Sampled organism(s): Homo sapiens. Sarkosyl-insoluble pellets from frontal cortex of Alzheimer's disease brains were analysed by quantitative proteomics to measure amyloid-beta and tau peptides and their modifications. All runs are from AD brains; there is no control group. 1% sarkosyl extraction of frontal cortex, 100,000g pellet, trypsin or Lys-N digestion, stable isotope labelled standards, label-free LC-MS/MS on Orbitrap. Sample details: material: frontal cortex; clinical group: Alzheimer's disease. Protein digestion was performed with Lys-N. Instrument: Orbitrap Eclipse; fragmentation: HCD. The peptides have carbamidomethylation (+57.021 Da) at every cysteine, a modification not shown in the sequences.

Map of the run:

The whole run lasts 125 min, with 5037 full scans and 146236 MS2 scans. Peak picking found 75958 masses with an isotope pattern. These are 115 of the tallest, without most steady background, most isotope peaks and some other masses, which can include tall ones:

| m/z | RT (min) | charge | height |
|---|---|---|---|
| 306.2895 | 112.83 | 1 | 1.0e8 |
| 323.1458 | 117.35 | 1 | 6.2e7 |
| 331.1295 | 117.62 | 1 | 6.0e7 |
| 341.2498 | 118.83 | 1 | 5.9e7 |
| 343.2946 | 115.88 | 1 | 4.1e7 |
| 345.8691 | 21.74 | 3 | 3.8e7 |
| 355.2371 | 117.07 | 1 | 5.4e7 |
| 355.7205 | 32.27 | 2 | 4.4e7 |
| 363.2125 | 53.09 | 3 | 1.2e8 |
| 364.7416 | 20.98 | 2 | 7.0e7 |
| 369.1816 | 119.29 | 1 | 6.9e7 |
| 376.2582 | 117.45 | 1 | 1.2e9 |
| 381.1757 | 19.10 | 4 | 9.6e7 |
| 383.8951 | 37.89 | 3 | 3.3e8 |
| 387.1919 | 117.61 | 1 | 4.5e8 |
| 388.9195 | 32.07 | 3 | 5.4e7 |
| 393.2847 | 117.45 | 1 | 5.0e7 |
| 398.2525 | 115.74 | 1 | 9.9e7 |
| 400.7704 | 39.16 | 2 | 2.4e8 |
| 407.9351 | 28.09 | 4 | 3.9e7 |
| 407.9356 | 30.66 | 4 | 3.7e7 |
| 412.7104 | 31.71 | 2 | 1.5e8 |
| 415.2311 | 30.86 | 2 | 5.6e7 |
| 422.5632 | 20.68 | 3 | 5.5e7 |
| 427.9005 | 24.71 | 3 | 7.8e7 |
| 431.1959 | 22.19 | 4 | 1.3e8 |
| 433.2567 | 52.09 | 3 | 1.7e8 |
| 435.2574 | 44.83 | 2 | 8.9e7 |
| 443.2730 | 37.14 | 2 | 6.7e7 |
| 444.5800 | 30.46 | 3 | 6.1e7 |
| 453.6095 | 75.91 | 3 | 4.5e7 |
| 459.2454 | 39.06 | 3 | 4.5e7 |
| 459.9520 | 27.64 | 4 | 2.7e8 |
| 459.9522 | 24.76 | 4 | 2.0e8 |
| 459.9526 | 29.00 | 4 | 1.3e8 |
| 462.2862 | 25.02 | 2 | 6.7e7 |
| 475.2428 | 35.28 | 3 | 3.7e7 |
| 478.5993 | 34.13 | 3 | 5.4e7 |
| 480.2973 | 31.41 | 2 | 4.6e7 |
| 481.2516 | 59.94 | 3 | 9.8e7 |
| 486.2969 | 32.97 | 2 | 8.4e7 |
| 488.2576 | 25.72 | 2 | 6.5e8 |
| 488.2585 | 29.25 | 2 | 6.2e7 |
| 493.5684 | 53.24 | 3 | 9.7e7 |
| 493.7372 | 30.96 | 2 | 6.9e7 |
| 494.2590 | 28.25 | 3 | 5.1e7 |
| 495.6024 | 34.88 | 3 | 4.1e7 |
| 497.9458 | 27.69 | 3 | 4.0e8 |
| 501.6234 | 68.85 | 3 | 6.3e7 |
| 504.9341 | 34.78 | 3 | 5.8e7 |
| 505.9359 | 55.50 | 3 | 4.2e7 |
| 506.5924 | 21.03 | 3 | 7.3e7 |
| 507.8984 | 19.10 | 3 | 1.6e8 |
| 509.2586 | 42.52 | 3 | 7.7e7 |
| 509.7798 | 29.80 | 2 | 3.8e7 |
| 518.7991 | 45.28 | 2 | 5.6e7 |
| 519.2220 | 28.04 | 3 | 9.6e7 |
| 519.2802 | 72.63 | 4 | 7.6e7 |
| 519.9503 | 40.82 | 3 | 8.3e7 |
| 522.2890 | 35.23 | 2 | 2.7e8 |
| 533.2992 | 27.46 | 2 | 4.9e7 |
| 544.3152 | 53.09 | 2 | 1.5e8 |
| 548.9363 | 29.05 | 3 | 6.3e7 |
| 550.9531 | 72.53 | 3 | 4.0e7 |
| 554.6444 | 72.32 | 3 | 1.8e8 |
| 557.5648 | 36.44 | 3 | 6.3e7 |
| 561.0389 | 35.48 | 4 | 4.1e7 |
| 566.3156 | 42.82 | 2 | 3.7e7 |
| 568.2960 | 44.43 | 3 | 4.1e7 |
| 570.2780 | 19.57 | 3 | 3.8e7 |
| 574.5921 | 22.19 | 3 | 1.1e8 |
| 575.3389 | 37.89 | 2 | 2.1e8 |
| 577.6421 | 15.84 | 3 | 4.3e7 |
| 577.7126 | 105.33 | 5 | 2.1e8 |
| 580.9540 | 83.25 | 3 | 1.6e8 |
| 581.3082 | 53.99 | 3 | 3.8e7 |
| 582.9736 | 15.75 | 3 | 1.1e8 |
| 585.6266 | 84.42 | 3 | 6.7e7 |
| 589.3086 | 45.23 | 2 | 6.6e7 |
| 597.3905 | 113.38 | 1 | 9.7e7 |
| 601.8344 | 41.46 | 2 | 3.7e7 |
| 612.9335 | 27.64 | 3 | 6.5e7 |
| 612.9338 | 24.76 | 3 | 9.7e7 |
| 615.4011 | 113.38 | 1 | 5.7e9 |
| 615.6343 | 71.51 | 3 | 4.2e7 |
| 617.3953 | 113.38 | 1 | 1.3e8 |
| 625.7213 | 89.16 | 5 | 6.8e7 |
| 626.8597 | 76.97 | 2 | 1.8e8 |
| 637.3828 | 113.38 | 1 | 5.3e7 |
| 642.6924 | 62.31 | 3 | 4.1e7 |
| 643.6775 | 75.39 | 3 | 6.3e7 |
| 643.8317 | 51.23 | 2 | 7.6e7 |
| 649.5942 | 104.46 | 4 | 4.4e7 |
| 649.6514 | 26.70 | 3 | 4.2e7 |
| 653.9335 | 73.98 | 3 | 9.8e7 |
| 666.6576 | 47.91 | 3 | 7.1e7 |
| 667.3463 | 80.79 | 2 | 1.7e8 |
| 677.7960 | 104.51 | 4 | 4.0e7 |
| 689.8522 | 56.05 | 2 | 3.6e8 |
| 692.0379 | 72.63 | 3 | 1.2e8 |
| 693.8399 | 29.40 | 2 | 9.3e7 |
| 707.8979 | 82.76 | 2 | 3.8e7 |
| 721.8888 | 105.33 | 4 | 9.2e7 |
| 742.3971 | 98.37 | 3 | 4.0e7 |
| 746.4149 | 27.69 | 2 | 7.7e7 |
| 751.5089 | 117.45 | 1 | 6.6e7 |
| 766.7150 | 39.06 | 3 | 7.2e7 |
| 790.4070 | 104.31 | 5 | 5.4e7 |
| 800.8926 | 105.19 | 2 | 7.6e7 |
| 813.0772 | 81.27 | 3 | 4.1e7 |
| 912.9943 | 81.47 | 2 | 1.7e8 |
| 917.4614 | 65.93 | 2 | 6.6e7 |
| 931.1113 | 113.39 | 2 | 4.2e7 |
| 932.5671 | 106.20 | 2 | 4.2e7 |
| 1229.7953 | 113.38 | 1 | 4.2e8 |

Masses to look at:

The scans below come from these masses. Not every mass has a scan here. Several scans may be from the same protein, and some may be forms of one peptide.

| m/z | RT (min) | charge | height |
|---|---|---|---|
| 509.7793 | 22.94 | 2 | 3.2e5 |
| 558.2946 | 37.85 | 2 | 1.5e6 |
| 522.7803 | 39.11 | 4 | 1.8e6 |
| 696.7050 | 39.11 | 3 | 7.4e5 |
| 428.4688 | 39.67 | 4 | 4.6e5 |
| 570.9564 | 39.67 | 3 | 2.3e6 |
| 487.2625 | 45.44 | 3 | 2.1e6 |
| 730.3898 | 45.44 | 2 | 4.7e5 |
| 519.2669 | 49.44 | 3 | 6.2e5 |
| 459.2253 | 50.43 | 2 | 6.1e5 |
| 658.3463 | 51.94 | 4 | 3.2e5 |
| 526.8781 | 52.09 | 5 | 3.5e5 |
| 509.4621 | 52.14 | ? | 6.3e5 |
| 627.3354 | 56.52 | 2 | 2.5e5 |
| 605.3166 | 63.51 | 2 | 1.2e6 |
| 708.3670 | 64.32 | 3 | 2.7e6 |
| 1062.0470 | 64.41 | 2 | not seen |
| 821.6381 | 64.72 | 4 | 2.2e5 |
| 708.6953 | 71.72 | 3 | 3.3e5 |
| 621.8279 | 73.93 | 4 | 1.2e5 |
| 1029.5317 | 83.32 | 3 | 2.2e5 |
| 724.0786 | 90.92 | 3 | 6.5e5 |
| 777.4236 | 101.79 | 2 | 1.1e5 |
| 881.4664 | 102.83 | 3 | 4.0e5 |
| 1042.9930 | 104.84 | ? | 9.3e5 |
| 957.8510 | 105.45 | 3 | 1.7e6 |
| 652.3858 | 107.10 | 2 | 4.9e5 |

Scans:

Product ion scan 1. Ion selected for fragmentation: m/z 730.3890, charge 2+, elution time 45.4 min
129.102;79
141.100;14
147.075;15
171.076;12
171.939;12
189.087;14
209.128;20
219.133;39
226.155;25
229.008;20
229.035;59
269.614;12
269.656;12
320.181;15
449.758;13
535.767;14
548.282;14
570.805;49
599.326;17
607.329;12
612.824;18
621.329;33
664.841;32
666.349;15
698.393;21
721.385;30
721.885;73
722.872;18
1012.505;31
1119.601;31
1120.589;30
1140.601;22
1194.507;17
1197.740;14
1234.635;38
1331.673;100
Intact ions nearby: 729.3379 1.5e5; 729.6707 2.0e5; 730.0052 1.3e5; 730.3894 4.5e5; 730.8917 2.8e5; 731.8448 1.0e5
Matched peaks:
  219.133 y(2) +SL
  320.181 y(3) +T
  1119.601 y(10)
  1234.635 y(11) +D
  1331.673 y(12) +P
  666.349 y(12)++
  226.155 b(2) +KP
  1140.601 b(10)
  570.805 b(10)++
  621.329 b(11)++ +T
  664.841 b(12)++ +S
  209.128 b(2)-NH3
  721.385 parent-H2O++
  721.885 parent-NH3++
  171.076 internal-TS-H2O
  189.087 internal-TS
Proposed sequence: KPDSVRSQLETSL, confident, 99%

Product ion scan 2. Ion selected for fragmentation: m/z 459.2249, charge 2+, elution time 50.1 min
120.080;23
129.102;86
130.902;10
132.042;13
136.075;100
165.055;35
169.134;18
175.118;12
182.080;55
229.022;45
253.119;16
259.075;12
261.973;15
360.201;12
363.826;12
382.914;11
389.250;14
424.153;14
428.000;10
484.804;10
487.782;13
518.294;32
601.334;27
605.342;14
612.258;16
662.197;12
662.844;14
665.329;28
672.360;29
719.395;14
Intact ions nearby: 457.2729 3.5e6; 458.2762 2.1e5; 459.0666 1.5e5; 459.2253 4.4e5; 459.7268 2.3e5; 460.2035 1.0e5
Matched peaks:
  182.080 y(1) +Y
  253.119 y(2) +A
  389.250 b(3) +KLF
  518.294 b(4) +E
  665.329 b(5) +M[+15.9949]
  612.258 y(5)-CH4SO
  601.334 b(5)-CH4SO
  424.153 internal-FEM[+15.9949]
  120.080 imm(F)
  136.075 imm(Y)
Proposed sequence: KLFEM[+15.9949]AY, confident, 99%

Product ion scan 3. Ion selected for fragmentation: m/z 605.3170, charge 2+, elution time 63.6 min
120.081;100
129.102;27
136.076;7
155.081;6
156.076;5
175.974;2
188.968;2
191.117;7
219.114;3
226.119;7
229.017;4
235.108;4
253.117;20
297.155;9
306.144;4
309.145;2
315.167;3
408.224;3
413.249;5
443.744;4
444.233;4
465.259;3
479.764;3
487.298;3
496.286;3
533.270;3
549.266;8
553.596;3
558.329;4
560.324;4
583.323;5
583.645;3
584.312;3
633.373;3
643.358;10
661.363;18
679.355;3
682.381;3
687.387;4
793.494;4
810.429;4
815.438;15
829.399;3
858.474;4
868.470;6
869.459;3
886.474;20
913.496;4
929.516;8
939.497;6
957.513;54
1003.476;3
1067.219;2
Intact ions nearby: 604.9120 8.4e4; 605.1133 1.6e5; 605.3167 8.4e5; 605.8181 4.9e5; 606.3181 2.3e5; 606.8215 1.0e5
Matched peaks:
  253.117 y(2) +FS
  549.266 y(6)
  413.249 b(5)
  560.324 b(6) +F
  661.363 b(7) +T
  815.438 b(9) +PG
  408.224 b(9)++
  886.474 b(10) +A
  443.744 b(10)++
  957.513 b(11) +A
  235.108 y(2)-H2O
  306.144 y(3)-H2O
  297.155 b(4)-NH3
  643.358 b(7)-H2O
  868.470 b(10)-H2O
  869.459 b(10)-NH3
  939.497 b(11)-H2O
  633.373 a(7)
  929.516 a(11)
  155.081 internal-PG
  191.117 internal-AF-CO
  219.114 internal-AF
  226.119 internal-PGA
  120.081 imm(F)
Proposed sequence: KAGGVFTPGAAFS, confident, 99%

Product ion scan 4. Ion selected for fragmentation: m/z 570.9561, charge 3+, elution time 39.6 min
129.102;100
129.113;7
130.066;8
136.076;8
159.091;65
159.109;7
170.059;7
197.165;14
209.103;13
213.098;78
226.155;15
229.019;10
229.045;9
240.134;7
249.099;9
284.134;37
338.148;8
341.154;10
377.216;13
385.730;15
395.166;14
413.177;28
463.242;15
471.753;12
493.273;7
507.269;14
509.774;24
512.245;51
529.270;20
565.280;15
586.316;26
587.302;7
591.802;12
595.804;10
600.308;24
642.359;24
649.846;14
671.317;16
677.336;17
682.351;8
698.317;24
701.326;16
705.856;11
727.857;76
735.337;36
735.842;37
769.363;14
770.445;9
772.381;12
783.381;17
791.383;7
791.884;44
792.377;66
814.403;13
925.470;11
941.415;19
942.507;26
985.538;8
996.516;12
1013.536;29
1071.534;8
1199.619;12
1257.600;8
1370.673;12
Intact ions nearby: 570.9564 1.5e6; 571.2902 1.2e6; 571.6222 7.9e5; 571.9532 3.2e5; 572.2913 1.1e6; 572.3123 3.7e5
Matched peaks:
  213.098 y(2) +HG
  284.134 y(3) +A
  413.177 y(4) +E
  512.245 y(5) +V
  698.317 y(6) +W
  769.363 y(7) +A
  941.415 y(9) +GD
  735.337 y(14)++
  791.884 y(15)++ +I
  770.445 b(7)
  385.730 b(7)++
  942.507 b(9) +GD
  471.753 b(9)++
  1013.536 b(10) +A
  507.269 b(10)++
  1199.619 b(11) +W
  600.308 b(11)++
  649.846 b(12)++ +V
  395.166 y(4)-H2O
  783.381 y(15)-NH3++
  377.216 b(7)-NH3++
  925.470 b(9)-NH3
  463.242 b(9)-NH3++
  996.516 b(10)-NH3
  591.802 b(11)-NH3++
  705.856 b(13)-NH3++
  985.538 a(10)
  565.280 parent-NH3+++
  209.103 internal-AH
  338.148 internal-EAH
  129.113 imm(R)
  159.091 imm(W)
  735.842 y(14)++ isotope
Proposed sequence: KIVRASN[+0.9840]GDAWVEAHG, fairly confident, 95%

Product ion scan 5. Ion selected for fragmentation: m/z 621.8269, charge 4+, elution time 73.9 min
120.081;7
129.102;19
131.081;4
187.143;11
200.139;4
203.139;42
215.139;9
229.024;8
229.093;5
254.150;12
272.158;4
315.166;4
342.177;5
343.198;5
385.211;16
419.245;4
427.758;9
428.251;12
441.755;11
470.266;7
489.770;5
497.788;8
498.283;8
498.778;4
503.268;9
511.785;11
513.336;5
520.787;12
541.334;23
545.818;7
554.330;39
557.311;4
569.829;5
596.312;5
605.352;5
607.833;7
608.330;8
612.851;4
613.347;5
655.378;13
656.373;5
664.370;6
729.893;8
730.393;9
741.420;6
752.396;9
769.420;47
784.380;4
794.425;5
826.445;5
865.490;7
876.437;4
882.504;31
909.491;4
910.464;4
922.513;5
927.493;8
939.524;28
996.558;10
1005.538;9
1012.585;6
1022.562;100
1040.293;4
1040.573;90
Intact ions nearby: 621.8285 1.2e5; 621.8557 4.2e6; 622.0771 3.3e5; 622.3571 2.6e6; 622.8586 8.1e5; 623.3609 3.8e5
Matched peaks:
  557.311 y(10)++
  607.833 y(11)++ +T
  664.370 y(12)++ +L
  729.893 y(13)++ +M
  794.425 y(14)++ +E
  752.396 y(21)+++
  784.380 b(8)
  655.378 y(12)-H2O++
  608.330 y(11)++ isotope
  730.393 y(13)++ isotope
Proposed sequence: KTAVDGPDLEMLTGQERVALANR, fairly confident, 90%
Likely also present: KADLINNLGTIA (2+), giving b(2) 200.139, y(2) 203.139, b(3) 315.166, b(4) 428.251, b(5) 541.334, b(7) 769.420, b(8) 882.504, b(9) 939.524, b(10) 1040.573

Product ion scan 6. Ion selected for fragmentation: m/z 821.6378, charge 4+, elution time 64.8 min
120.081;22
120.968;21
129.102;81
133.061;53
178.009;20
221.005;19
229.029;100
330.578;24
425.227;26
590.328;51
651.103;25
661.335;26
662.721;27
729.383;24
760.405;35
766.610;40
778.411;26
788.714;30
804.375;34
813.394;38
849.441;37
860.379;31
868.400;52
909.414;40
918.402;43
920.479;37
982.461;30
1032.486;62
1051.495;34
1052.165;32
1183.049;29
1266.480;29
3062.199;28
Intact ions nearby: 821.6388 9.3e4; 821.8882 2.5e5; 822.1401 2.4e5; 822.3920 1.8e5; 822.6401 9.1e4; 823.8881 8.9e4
Matched peaks:
  133.061 y(1) +N
  1266.480 y(11)
  868.400 y(15)++
  1032.486 y(18)++ +TQV
  590.328 b(5)
  778.411 b(7) +ST
  849.441 b(8) +A
  425.227 b(8)++
  920.479 b(9) +A
  661.335 b(13)++
  909.414 y(16)-NH3++
  760.405 b(7)-H2O
  120.081 imm(F)
Proposed sequence: KSQVFSTAADGQTQVEIKVCQGEREMAGDN, fairly confident, 90%

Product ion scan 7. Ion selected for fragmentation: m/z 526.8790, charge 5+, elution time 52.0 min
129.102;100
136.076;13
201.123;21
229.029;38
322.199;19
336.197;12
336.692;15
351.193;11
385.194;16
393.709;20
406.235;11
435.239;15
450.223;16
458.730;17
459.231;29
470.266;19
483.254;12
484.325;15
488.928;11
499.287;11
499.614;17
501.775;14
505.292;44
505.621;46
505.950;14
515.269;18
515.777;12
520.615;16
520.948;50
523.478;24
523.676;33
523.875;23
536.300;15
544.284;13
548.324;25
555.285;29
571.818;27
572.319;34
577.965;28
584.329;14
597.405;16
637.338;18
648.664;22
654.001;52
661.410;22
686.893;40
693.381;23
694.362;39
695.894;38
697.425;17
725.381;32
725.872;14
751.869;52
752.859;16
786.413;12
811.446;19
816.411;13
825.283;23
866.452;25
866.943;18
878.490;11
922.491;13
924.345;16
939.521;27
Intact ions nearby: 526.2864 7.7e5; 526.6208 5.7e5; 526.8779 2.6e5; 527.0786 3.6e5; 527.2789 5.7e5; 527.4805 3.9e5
Matched peaks:
  536.300 y(9)++
  571.818 y(10)++ +A
  637.338 y(11)++ +M
  694.362 y(12)++ +N
  751.869 y(13)++ +D
  544.284 y(14)+++ +K
  866.452 y(15)++ +T
  577.965 y(15)+++
  654.001 y(17)+++ +DL
  572.319 b(5)
  336.197 b(6)++ +V
  786.413 b(7) +D
  393.709 b(7)++
  555.285 b(5)-NH3
  385.194 b(7)-NH3++
  523.478 parent-NH3^5
  523.676 parent-NH3^5 isotope
  523.875 parent-NH3^5 2nd isotope
Proposed sequence: KRETGVDLTKDNMALQRVREAAE, fairly confident, 90%

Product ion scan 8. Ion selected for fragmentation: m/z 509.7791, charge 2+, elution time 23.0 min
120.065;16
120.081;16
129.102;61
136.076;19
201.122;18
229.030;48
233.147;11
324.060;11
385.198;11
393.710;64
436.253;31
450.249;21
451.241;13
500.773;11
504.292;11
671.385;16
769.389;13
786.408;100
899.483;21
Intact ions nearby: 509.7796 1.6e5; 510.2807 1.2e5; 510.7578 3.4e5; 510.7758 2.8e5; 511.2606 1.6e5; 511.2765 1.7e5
Matched peaks:
  120.065 y(1) +T
  233.147 y(2) +L
  671.385 b(6)
  786.408 b(7) +D
  393.710 b(7)++
  899.483 b(8) +L
  450.249 b(8)++
  769.389 b(7)-NH3
  385.198 b(7)-NH3++
  500.773 parent-H2O++
Proposed sequence: KRETGVDLT, fairly confident, 90%

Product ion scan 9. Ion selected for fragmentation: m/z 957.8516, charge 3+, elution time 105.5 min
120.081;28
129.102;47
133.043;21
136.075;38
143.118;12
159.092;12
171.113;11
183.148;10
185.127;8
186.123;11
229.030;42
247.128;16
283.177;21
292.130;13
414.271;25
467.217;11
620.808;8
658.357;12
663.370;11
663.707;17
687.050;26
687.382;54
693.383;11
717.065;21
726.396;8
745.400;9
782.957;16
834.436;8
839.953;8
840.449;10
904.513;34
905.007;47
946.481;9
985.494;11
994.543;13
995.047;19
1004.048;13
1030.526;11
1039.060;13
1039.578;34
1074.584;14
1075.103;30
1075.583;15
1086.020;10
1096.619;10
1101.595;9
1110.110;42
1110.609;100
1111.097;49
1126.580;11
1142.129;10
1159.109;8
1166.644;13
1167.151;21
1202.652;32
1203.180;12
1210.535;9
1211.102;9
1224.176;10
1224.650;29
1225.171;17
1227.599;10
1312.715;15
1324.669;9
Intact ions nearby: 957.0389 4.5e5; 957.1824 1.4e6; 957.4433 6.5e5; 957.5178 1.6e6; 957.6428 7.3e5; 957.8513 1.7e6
Matched peaks:
  247.128 y(2) +LD
  467.217 y(4) +YG
  782.957 b(15)++
  904.513 b(17)++ +NE
  1039.060 b(20)++ +PTA
  1074.584 b(21)++ +A
  1110.110 b(22)++ +A
  1166.644 b(23)++ +L
  994.543 b(19)-H2O++
  995.047 b(19)-NH3++
  1101.595 b(22)-NH3++
  136.075 imm(Y)
  905.007 b(17)++ isotope
  1110.609 b(22)++ isotope
  1167.151 b(23)++ isotope
Proposed sequence: KDAGQISGLNVLRVINEPTAAALAYGLD with an M+2 precursor, fairly confident, 85%

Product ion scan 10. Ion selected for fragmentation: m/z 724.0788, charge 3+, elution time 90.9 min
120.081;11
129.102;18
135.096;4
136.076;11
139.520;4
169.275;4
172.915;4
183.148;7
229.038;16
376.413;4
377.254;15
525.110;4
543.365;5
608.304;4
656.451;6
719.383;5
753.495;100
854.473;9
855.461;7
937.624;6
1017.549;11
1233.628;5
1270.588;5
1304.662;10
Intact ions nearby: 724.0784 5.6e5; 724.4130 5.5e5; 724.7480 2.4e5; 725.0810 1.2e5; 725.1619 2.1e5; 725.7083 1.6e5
Matched peaks:
  543.365 y(5)
  656.451 y(6) +I
  753.495 y(7) +P
  377.254 y(7)++
  937.624 y(9) +AI
  854.473 b(8)
  1017.549 b(9) +Y
  1233.628 b(11) +SE
  1304.662 b(12) +A
  608.304 b(11)-H2O++
  136.076 imm(Y)
Proposed sequence: KVLAQQGEYSEAIPILRAAL, fairly confident, 90%

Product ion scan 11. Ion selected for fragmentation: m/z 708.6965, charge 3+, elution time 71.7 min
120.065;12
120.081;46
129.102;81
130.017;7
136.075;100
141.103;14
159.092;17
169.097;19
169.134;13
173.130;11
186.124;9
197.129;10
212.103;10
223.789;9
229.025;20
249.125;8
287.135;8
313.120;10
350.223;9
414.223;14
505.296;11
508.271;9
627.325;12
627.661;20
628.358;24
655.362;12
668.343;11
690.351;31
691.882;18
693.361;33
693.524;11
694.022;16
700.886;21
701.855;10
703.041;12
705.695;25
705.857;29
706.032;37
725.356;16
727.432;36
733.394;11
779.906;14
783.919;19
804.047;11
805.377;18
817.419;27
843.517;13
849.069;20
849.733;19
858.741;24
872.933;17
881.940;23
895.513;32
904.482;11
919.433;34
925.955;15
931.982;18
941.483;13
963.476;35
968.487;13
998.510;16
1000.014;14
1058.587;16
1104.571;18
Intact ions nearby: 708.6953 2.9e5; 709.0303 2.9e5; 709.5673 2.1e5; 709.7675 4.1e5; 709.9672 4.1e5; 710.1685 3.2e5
Matched peaks:
  120.065 y(1) +T
  690.351 y(6)
  805.377 y(7) +D
  628.358 b(6)
  727.432 b(7) +V
  895.513 b(9) +PA
  1058.587 b(10) +Y
  931.982 y(17)-H2O++
  120.081 imm(F)
  136.075 imm(Y)
Proposed sequence: KN[+0.9840]AVITVPAYFNDSQRQAT, fairly confident, 95%

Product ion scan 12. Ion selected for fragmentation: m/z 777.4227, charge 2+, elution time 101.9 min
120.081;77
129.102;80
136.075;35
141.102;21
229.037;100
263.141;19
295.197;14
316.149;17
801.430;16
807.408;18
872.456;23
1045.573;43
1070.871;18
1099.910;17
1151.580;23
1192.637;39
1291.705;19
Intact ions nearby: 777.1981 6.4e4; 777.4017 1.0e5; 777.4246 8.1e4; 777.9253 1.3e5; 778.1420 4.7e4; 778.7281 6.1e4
Matched peaks:
  263.141 y(2) +LM
  1045.573 b(10)
  1192.637 b(11) +F
  1291.705 b(12) +V
  120.081 imm(F)
  136.075 imm(Y)
Proposed sequence: KLYSPSQIGAFVLM, tentative, 60%

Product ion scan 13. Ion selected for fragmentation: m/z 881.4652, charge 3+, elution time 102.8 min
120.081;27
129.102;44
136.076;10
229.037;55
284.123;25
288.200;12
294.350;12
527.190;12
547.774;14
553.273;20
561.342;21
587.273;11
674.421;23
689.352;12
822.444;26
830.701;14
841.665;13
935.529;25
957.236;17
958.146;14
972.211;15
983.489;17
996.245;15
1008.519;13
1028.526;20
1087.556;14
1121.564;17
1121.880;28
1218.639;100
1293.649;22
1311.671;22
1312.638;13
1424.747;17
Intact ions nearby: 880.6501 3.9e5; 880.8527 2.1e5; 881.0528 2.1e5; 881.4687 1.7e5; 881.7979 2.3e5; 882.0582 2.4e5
Matched peaks:
  553.273 y(4)
  822.444 y(7) +GVI
  935.529 y(8) +L
  1218.639 y(11) +PAD
  561.342 b(5)
  674.421 b(6) +I
  1311.671 b(13)
  1424.747 b(14) +I
  1293.649 b(13)-H2O
  284.123 internal-PAD
  120.081 imm(F)
  136.076 imm(Y)
Proposed sequence: KGVYIIGSSGFDSIPADLGVIYTRN, fairly confident, 90%

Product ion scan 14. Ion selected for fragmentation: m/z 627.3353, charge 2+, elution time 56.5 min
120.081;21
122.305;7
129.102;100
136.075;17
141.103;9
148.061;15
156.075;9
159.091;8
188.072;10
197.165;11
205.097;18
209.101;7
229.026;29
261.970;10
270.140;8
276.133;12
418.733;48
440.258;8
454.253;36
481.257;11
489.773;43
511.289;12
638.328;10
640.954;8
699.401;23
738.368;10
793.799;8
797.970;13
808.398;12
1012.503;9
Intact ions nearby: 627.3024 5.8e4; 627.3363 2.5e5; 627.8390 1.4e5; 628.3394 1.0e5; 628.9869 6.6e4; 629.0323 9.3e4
Matched peaks:
  205.097 y(1) +W
  276.133 y(2) +A
  1012.503 y(10)
  699.401 b(7)
  418.733 b(8)++ +H
  454.253 b(9)++ +A
  489.773 b(10)++ +A
  481.257 b(10)-NH3++
  159.091 imm(W)
Proposed sequence: KLGDTALHAAAW, confident, 99%

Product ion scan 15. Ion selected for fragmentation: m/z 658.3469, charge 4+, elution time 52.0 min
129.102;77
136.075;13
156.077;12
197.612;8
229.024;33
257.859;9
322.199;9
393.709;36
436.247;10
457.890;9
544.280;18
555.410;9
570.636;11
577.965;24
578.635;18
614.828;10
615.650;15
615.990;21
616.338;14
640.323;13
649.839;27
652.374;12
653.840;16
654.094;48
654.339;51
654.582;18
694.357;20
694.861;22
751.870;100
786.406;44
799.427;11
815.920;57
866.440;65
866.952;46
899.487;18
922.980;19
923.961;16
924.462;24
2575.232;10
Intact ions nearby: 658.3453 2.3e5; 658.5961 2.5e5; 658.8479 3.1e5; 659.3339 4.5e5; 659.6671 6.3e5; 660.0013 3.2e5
The same neutral mass as scan 7, in a different charge state and at about the same time. Shared peaks include that scan's b(7), b(7)++, y(12)++, y(13)++, y(14)+++, y(15)++ and y(15)+++.
Matched peaks:
  694.357 y(12)++
  751.870 y(13)++ +D
  815.920 y(14)++ +K
  544.280 y(14)+++
  866.440 y(15)++ +T
  577.965 y(15)+++
  922.980 y(16)++ +L
  615.650 y(16)+++
  786.406 b(7)
  393.709 b(7)++
  899.487 b(8) +L
  653.840 parent-H2O++++
  654.094 parent-NH3++++
  615.990 y(16)+++ isotope
  654.339 parent-NH3++++ isotope
  694.861 y(12)++ isotope
Proposed sequence: KRETGVDLTKDNMALQRVREAAE, tentative, 60%

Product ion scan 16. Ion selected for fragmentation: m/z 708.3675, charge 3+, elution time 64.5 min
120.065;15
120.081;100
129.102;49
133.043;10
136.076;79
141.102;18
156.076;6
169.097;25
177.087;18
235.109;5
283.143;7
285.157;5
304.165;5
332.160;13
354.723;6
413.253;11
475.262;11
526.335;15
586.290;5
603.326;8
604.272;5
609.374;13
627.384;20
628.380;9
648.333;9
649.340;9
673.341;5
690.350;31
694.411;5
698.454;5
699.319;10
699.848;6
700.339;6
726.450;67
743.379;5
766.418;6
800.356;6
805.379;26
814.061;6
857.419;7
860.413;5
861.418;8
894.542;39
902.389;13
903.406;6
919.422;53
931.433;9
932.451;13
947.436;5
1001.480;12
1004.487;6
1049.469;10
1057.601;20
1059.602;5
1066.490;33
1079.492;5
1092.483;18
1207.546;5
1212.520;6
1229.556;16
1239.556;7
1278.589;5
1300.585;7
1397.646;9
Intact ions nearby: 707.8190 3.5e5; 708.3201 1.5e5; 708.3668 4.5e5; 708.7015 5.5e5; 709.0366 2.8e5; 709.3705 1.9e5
Compared with scan 11, the neutral mass is about 0.99 Da lighter. Shared peaks include that scan's y(1), y(6) and y(7). Shifted by that mass: that scan's b(6) to 627.384, b(7) to 726.450, b(9) to 894.542, b(10) to 1057.601.
Matched peaks:
  120.065 y(1) +T
  475.262 y(4) +RQA
  603.326 y(5) +Q
  690.350 y(6) +S
  805.379 y(7) +D
  919.422 y(8) +N
  1066.490 y(9) +F
  1229.556 y(10) +Y
  1300.585 y(11) +A
  1397.646 y(12) +P
  699.319 y(12)++
  413.253 b(4)
  526.335 b(5) +I
  627.384 b(6) +T
  726.450 b(7) +V
  894.542 b(9) +PA
  1057.601 b(10) +Y
  586.290 y(5)-NH3
  902.389 y(8)-NH3
  1049.469 y(9)-NH3
  1212.520 y(10)-NH3
  932.451 y(17)-NH3++
  609.374 b(6)-H2O
  354.723 b(7)-H2O++
  698.454 a(7)
  141.102 internal-PA-CO
  169.097 internal-PA
  235.109 internal-AY
  285.157 internal-NAV
  332.160 internal-PAY
  120.081 imm(F)
  136.076 imm(Y)
Proposed sequence: KNAVITVPAYFNDSQRQAT, confident, 99%

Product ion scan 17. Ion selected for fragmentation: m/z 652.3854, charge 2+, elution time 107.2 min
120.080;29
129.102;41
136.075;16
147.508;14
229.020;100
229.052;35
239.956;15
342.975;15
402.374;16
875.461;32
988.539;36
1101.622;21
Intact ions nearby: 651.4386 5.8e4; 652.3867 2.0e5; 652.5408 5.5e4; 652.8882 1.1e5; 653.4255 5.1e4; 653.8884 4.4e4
Matched peaks:
  875.461 b(8)
  988.539 b(9) +L
  1101.622 b(10) +L
  136.075 imm(Y)
Proposed sequence: KGYADIVQLLLA, fairly confident, 90%

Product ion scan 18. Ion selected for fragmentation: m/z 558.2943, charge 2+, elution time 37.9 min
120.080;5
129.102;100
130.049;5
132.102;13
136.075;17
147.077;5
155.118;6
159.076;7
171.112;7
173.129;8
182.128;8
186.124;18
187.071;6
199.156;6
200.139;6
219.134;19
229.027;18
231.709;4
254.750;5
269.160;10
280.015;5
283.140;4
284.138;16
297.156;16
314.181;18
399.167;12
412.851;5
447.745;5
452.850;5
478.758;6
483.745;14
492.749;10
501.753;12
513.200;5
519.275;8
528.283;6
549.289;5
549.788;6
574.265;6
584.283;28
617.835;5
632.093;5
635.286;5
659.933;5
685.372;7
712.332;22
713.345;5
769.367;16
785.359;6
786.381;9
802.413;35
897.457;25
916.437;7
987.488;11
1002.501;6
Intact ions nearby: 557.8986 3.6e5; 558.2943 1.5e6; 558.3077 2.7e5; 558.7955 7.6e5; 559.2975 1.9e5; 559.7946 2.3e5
Matched peaks:
  132.102 y(1) +L
  219.134 y(2) +S
  519.275 y(5) +DGK
  802.413 y(7) +PW
  987.488 y(9) +AN
  200.139 b(2) +KA
  314.181 b(3) +N
  712.332 b(6) +PWD
  769.367 b(7) +G
  897.457 b(8) +K
  492.749 b(9)++ +S
  182.128 b(2)-H2O
  297.156 b(3)-NH3
  483.745 b(9)-H2O++
  549.289 parent-H2O++
  549.788 parent-NH3++
  283.140 internal-ANP
  399.167 internal-PWD
  584.283 internal-PWDGK
Proposed sequence: KANPWDGKSL, confident, 99%

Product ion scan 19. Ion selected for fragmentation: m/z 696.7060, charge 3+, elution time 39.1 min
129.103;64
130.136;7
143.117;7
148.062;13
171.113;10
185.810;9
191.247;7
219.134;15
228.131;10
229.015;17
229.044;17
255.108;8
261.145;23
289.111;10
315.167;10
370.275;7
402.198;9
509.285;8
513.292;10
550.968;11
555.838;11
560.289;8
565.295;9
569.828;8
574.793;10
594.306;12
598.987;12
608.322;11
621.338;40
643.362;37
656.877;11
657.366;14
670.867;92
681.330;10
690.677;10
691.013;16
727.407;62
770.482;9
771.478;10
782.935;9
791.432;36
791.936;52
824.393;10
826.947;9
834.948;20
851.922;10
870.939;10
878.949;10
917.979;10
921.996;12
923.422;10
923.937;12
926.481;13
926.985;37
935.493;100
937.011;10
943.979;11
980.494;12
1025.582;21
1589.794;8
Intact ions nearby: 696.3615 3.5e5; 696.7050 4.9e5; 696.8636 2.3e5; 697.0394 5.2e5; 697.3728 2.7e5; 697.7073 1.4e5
Matched peaks:
  219.134 y(2) +LS
  980.494 y(19)++
  621.338 b(11)++
  670.867 b(12)++ +V
  727.407 b(13)++ +I
  791.432 b(14)++ +Q
  834.948 b(15)++ +S
  935.493 b(18)++ +SGG
  315.167 y(4)-H2O
  402.198 y(5)-H2O
  782.935 b(14)-NH3++
  926.481 b(18)-H2O++
  926.985 b(18)-NH3++
  143.117 internal-GL-CO
  171.113 internal-GL
  791.936 b(14)++ isotope
Proposed sequence: KDKGTGREQQIVIQSSGGLS, fairly confident, 90%

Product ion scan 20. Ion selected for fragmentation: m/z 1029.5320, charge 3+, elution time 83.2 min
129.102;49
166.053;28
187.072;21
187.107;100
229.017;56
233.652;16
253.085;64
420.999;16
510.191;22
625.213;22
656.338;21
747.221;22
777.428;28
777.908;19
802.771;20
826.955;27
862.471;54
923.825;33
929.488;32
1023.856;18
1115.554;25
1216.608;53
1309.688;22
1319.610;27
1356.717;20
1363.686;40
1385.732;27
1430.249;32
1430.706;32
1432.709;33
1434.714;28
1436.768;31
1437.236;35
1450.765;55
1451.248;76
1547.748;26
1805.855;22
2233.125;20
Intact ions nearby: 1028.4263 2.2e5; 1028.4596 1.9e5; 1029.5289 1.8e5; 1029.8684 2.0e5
Matched peaks:
  187.107 y(2) +PA
  929.488 y(9)
  1115.554 y(11) +AD
  1216.608 y(12) +T
  1363.686 y(13) +F
  1434.714 y(14) +A
  777.428 b(15)++
  826.955 b(16)++ +V
  862.471 b(17)++ +A
  1356.717 b(26)++
  1450.765 b(28)++ +GM
  1436.768 b(14)-H2O
  1023.856 parent-NH3+++
  187.072 internal-EG
Proposed sequence: KVLENAEGARTTPSVVAFTADGERLVGMPA, fairly confident, 90%

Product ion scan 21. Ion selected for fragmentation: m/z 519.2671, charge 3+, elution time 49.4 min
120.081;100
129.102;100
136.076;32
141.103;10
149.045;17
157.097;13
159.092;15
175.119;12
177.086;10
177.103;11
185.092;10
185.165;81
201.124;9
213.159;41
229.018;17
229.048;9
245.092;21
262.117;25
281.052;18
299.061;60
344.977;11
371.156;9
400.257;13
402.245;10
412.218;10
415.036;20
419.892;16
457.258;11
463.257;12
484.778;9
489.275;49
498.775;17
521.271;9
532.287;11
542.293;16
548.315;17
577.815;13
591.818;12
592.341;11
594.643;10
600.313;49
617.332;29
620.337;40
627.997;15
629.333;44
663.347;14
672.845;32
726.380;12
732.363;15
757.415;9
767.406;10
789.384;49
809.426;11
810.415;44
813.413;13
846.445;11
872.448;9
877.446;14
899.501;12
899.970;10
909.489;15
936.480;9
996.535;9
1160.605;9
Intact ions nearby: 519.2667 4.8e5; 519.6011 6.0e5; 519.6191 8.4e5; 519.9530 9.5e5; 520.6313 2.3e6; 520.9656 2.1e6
Matched peaks:
  175.119 y(1) +R
  402.245 y(3) +NL
  489.275 y(4) +S
  617.332 y(5) +Q
  732.363 y(6) +D
  789.384 y(7) +G
  400.257 b(4)
  620.337 b(6) +YG
  767.406 b(7) +F
  600.313 y(5)-NH3
  592.341 a(6)
  262.117 internal-GFG
  120.081 imm(F)
  136.076 imm(Y)
Proposed sequence: KSAIYGFGDQSNLR, confident, 99%

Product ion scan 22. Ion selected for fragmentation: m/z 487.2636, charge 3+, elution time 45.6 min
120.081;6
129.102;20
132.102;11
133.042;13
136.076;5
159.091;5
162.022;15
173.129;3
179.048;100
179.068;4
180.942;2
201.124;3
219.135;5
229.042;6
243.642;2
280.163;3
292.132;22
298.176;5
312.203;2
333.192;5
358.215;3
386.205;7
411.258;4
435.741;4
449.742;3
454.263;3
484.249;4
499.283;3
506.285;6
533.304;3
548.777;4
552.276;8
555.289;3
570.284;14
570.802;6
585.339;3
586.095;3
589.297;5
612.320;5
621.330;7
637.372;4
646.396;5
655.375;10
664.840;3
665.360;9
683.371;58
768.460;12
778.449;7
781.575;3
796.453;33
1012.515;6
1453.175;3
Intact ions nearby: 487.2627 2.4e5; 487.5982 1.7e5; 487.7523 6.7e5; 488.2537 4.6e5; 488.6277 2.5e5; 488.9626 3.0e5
The same neutral mass as scan 1, in a different charge state and at about the same time. The peaks in common include that scan's b(10)++, b(11)++, b(12)++ and y(2).
Matched peaks:
  132.102 y(1) +L
  219.135 y(2) +S
  683.371 b(6)
  449.742 b(8)++ +SQ
  506.285 b(9)++ +L
  570.802 b(10)++ +E
  621.330 b(11)++ +T
  664.840 b(12)++ +S
  201.124 y(2)-H2O
  665.360 b(6)-H2O
  333.192 b(6)-H2O++
  612.320 b(11)-H2O++
  555.289 internal-PDSVR
Proposed sequence: KPDSVRSQLETSL, confident, 99%

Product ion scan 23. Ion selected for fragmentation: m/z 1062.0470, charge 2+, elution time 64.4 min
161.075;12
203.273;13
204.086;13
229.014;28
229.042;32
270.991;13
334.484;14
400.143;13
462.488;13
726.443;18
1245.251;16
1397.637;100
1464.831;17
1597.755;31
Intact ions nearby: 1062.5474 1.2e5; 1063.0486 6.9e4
Matched peaks:
  1397.637 y(12)
  1597.755 y(14) +TV
  726.443 b(7)
Proposed sequence: KNAVITVPAYFNDSQRQAT, tentative, 60%

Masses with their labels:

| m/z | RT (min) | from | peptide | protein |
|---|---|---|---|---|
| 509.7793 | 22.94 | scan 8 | KRETGVDLT | HSPA9 |
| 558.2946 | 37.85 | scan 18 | KANPWDGKSL | AKR7A2 |
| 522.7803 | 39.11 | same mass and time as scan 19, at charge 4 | KDKGTGREQQIVIQSSGGLS | HSPA9 |
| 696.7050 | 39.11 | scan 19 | KDKGTGREQQIVIQSSGGLS | HSPA9 |
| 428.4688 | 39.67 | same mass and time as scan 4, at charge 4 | KIVRASN[+0.9840]GDAWVEAHG | HSPA9 |
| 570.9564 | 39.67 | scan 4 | KIVRASN[+0.9840]GDAWVEAHG | HSPA9 |
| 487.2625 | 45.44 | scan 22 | KPDSVRSQLETSL | AKR7A2 (or a close relative) |
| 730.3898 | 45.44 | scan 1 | KPDSVRSQLETSL | AKR7A2 (or a close relative) |
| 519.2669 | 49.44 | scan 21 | KSAIYGFGDQSNLR | SCCPDH |
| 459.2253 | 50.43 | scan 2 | KLFEM[+15.9949]AY | HSPA9 |
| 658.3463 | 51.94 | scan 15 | KRETGVDLTKDNMALQRVREAAE (uncertain) | HSPA9, if the peptide is right |
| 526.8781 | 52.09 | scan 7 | KRETGVDLTKDNMALQRVREAAE | HSPA9 |
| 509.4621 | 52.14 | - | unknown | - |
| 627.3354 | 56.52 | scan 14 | KLGDTALHAAAW | OSTF1 |
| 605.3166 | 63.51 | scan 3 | KAGGVFTPGAAFS | SCCPDH |
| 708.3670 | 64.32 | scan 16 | KNAVITVPAYFNDSQRQAT | HSPA9 |
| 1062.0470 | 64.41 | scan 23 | KNAVITVPAYFNDSQRQAT (uncertain) | HSPA9, if the peptide is right |
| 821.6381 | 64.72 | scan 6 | KSQVFSTAADGQTQVEIKVCQGEREMAGDN | HSPA9 |
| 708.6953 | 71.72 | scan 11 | KN[+0.9840]AVITVPAYFNDSQRQAT | HSPA9 |
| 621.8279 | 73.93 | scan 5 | KTAVDGPDLEMLTGQERVALANR | FKBP8 |
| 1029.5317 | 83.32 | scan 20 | KVLENAEGARTTPSVVAFTADGERLVGMPA | HSPA9 |
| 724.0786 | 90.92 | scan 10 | KVLAQQGEYSEAIPILRAAL | FKBP8 |
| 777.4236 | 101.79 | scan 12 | KLYSPSQIGAFVLM (uncertain) | HSPA9, if the peptide is right |
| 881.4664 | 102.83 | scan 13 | KGVYIIGSSGFDSIPADLGVIYTRN | SCCPDH |
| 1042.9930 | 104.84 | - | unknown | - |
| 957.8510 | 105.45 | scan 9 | KDAGQISGLNVLRVINEPTAAALAYGLD with an M+2 precursor | HSPA9 |
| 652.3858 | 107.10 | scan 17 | KGYADIVQLLLA | OSTF1 |

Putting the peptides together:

- Scans 1, 18 and 22: 2 peptides of Aflatoxin B1 aldehyde reductase member 2 (AKR7A2, O43488). These scans cover residues 105-127 of its 359 residues. 1 of the peptides could also come from a close relative.
- Scans 2, 4, 6, 7, 8, 9, 11, 16, 19 and 20: 9 peptides of Stress-70 protein, mitochondrial (HSPA9, P38646). These scans cover residues 76-105, 143-158, 187-233, 291-313, 468-497, 535-554 and 646-652 of its 679 residues. Scans 12, 15 and 23 may belong here too.
- Scans 3, 13 and 21: 3 peptides of Saccharopine dehydrogenase-like oxidoreductase (SCCPDH, Q8NBX0). These scans cover residues 144-168, 198-211 and 394-406 of its 429 residues.
- Scans 5 and 10: 2 peptides of Peptidyl-prolyl cis-trans isomerase FKBP8 (FKBP8, Q14318). These scans cover residues 201-223 and 314-333 of its 412 residues.
- Scans 14 and 17: 2 peptides of Osteoclast-stimulating factor 1 (OSTF1, Q92882). These scans cover residues 138-161 of its 214 residues.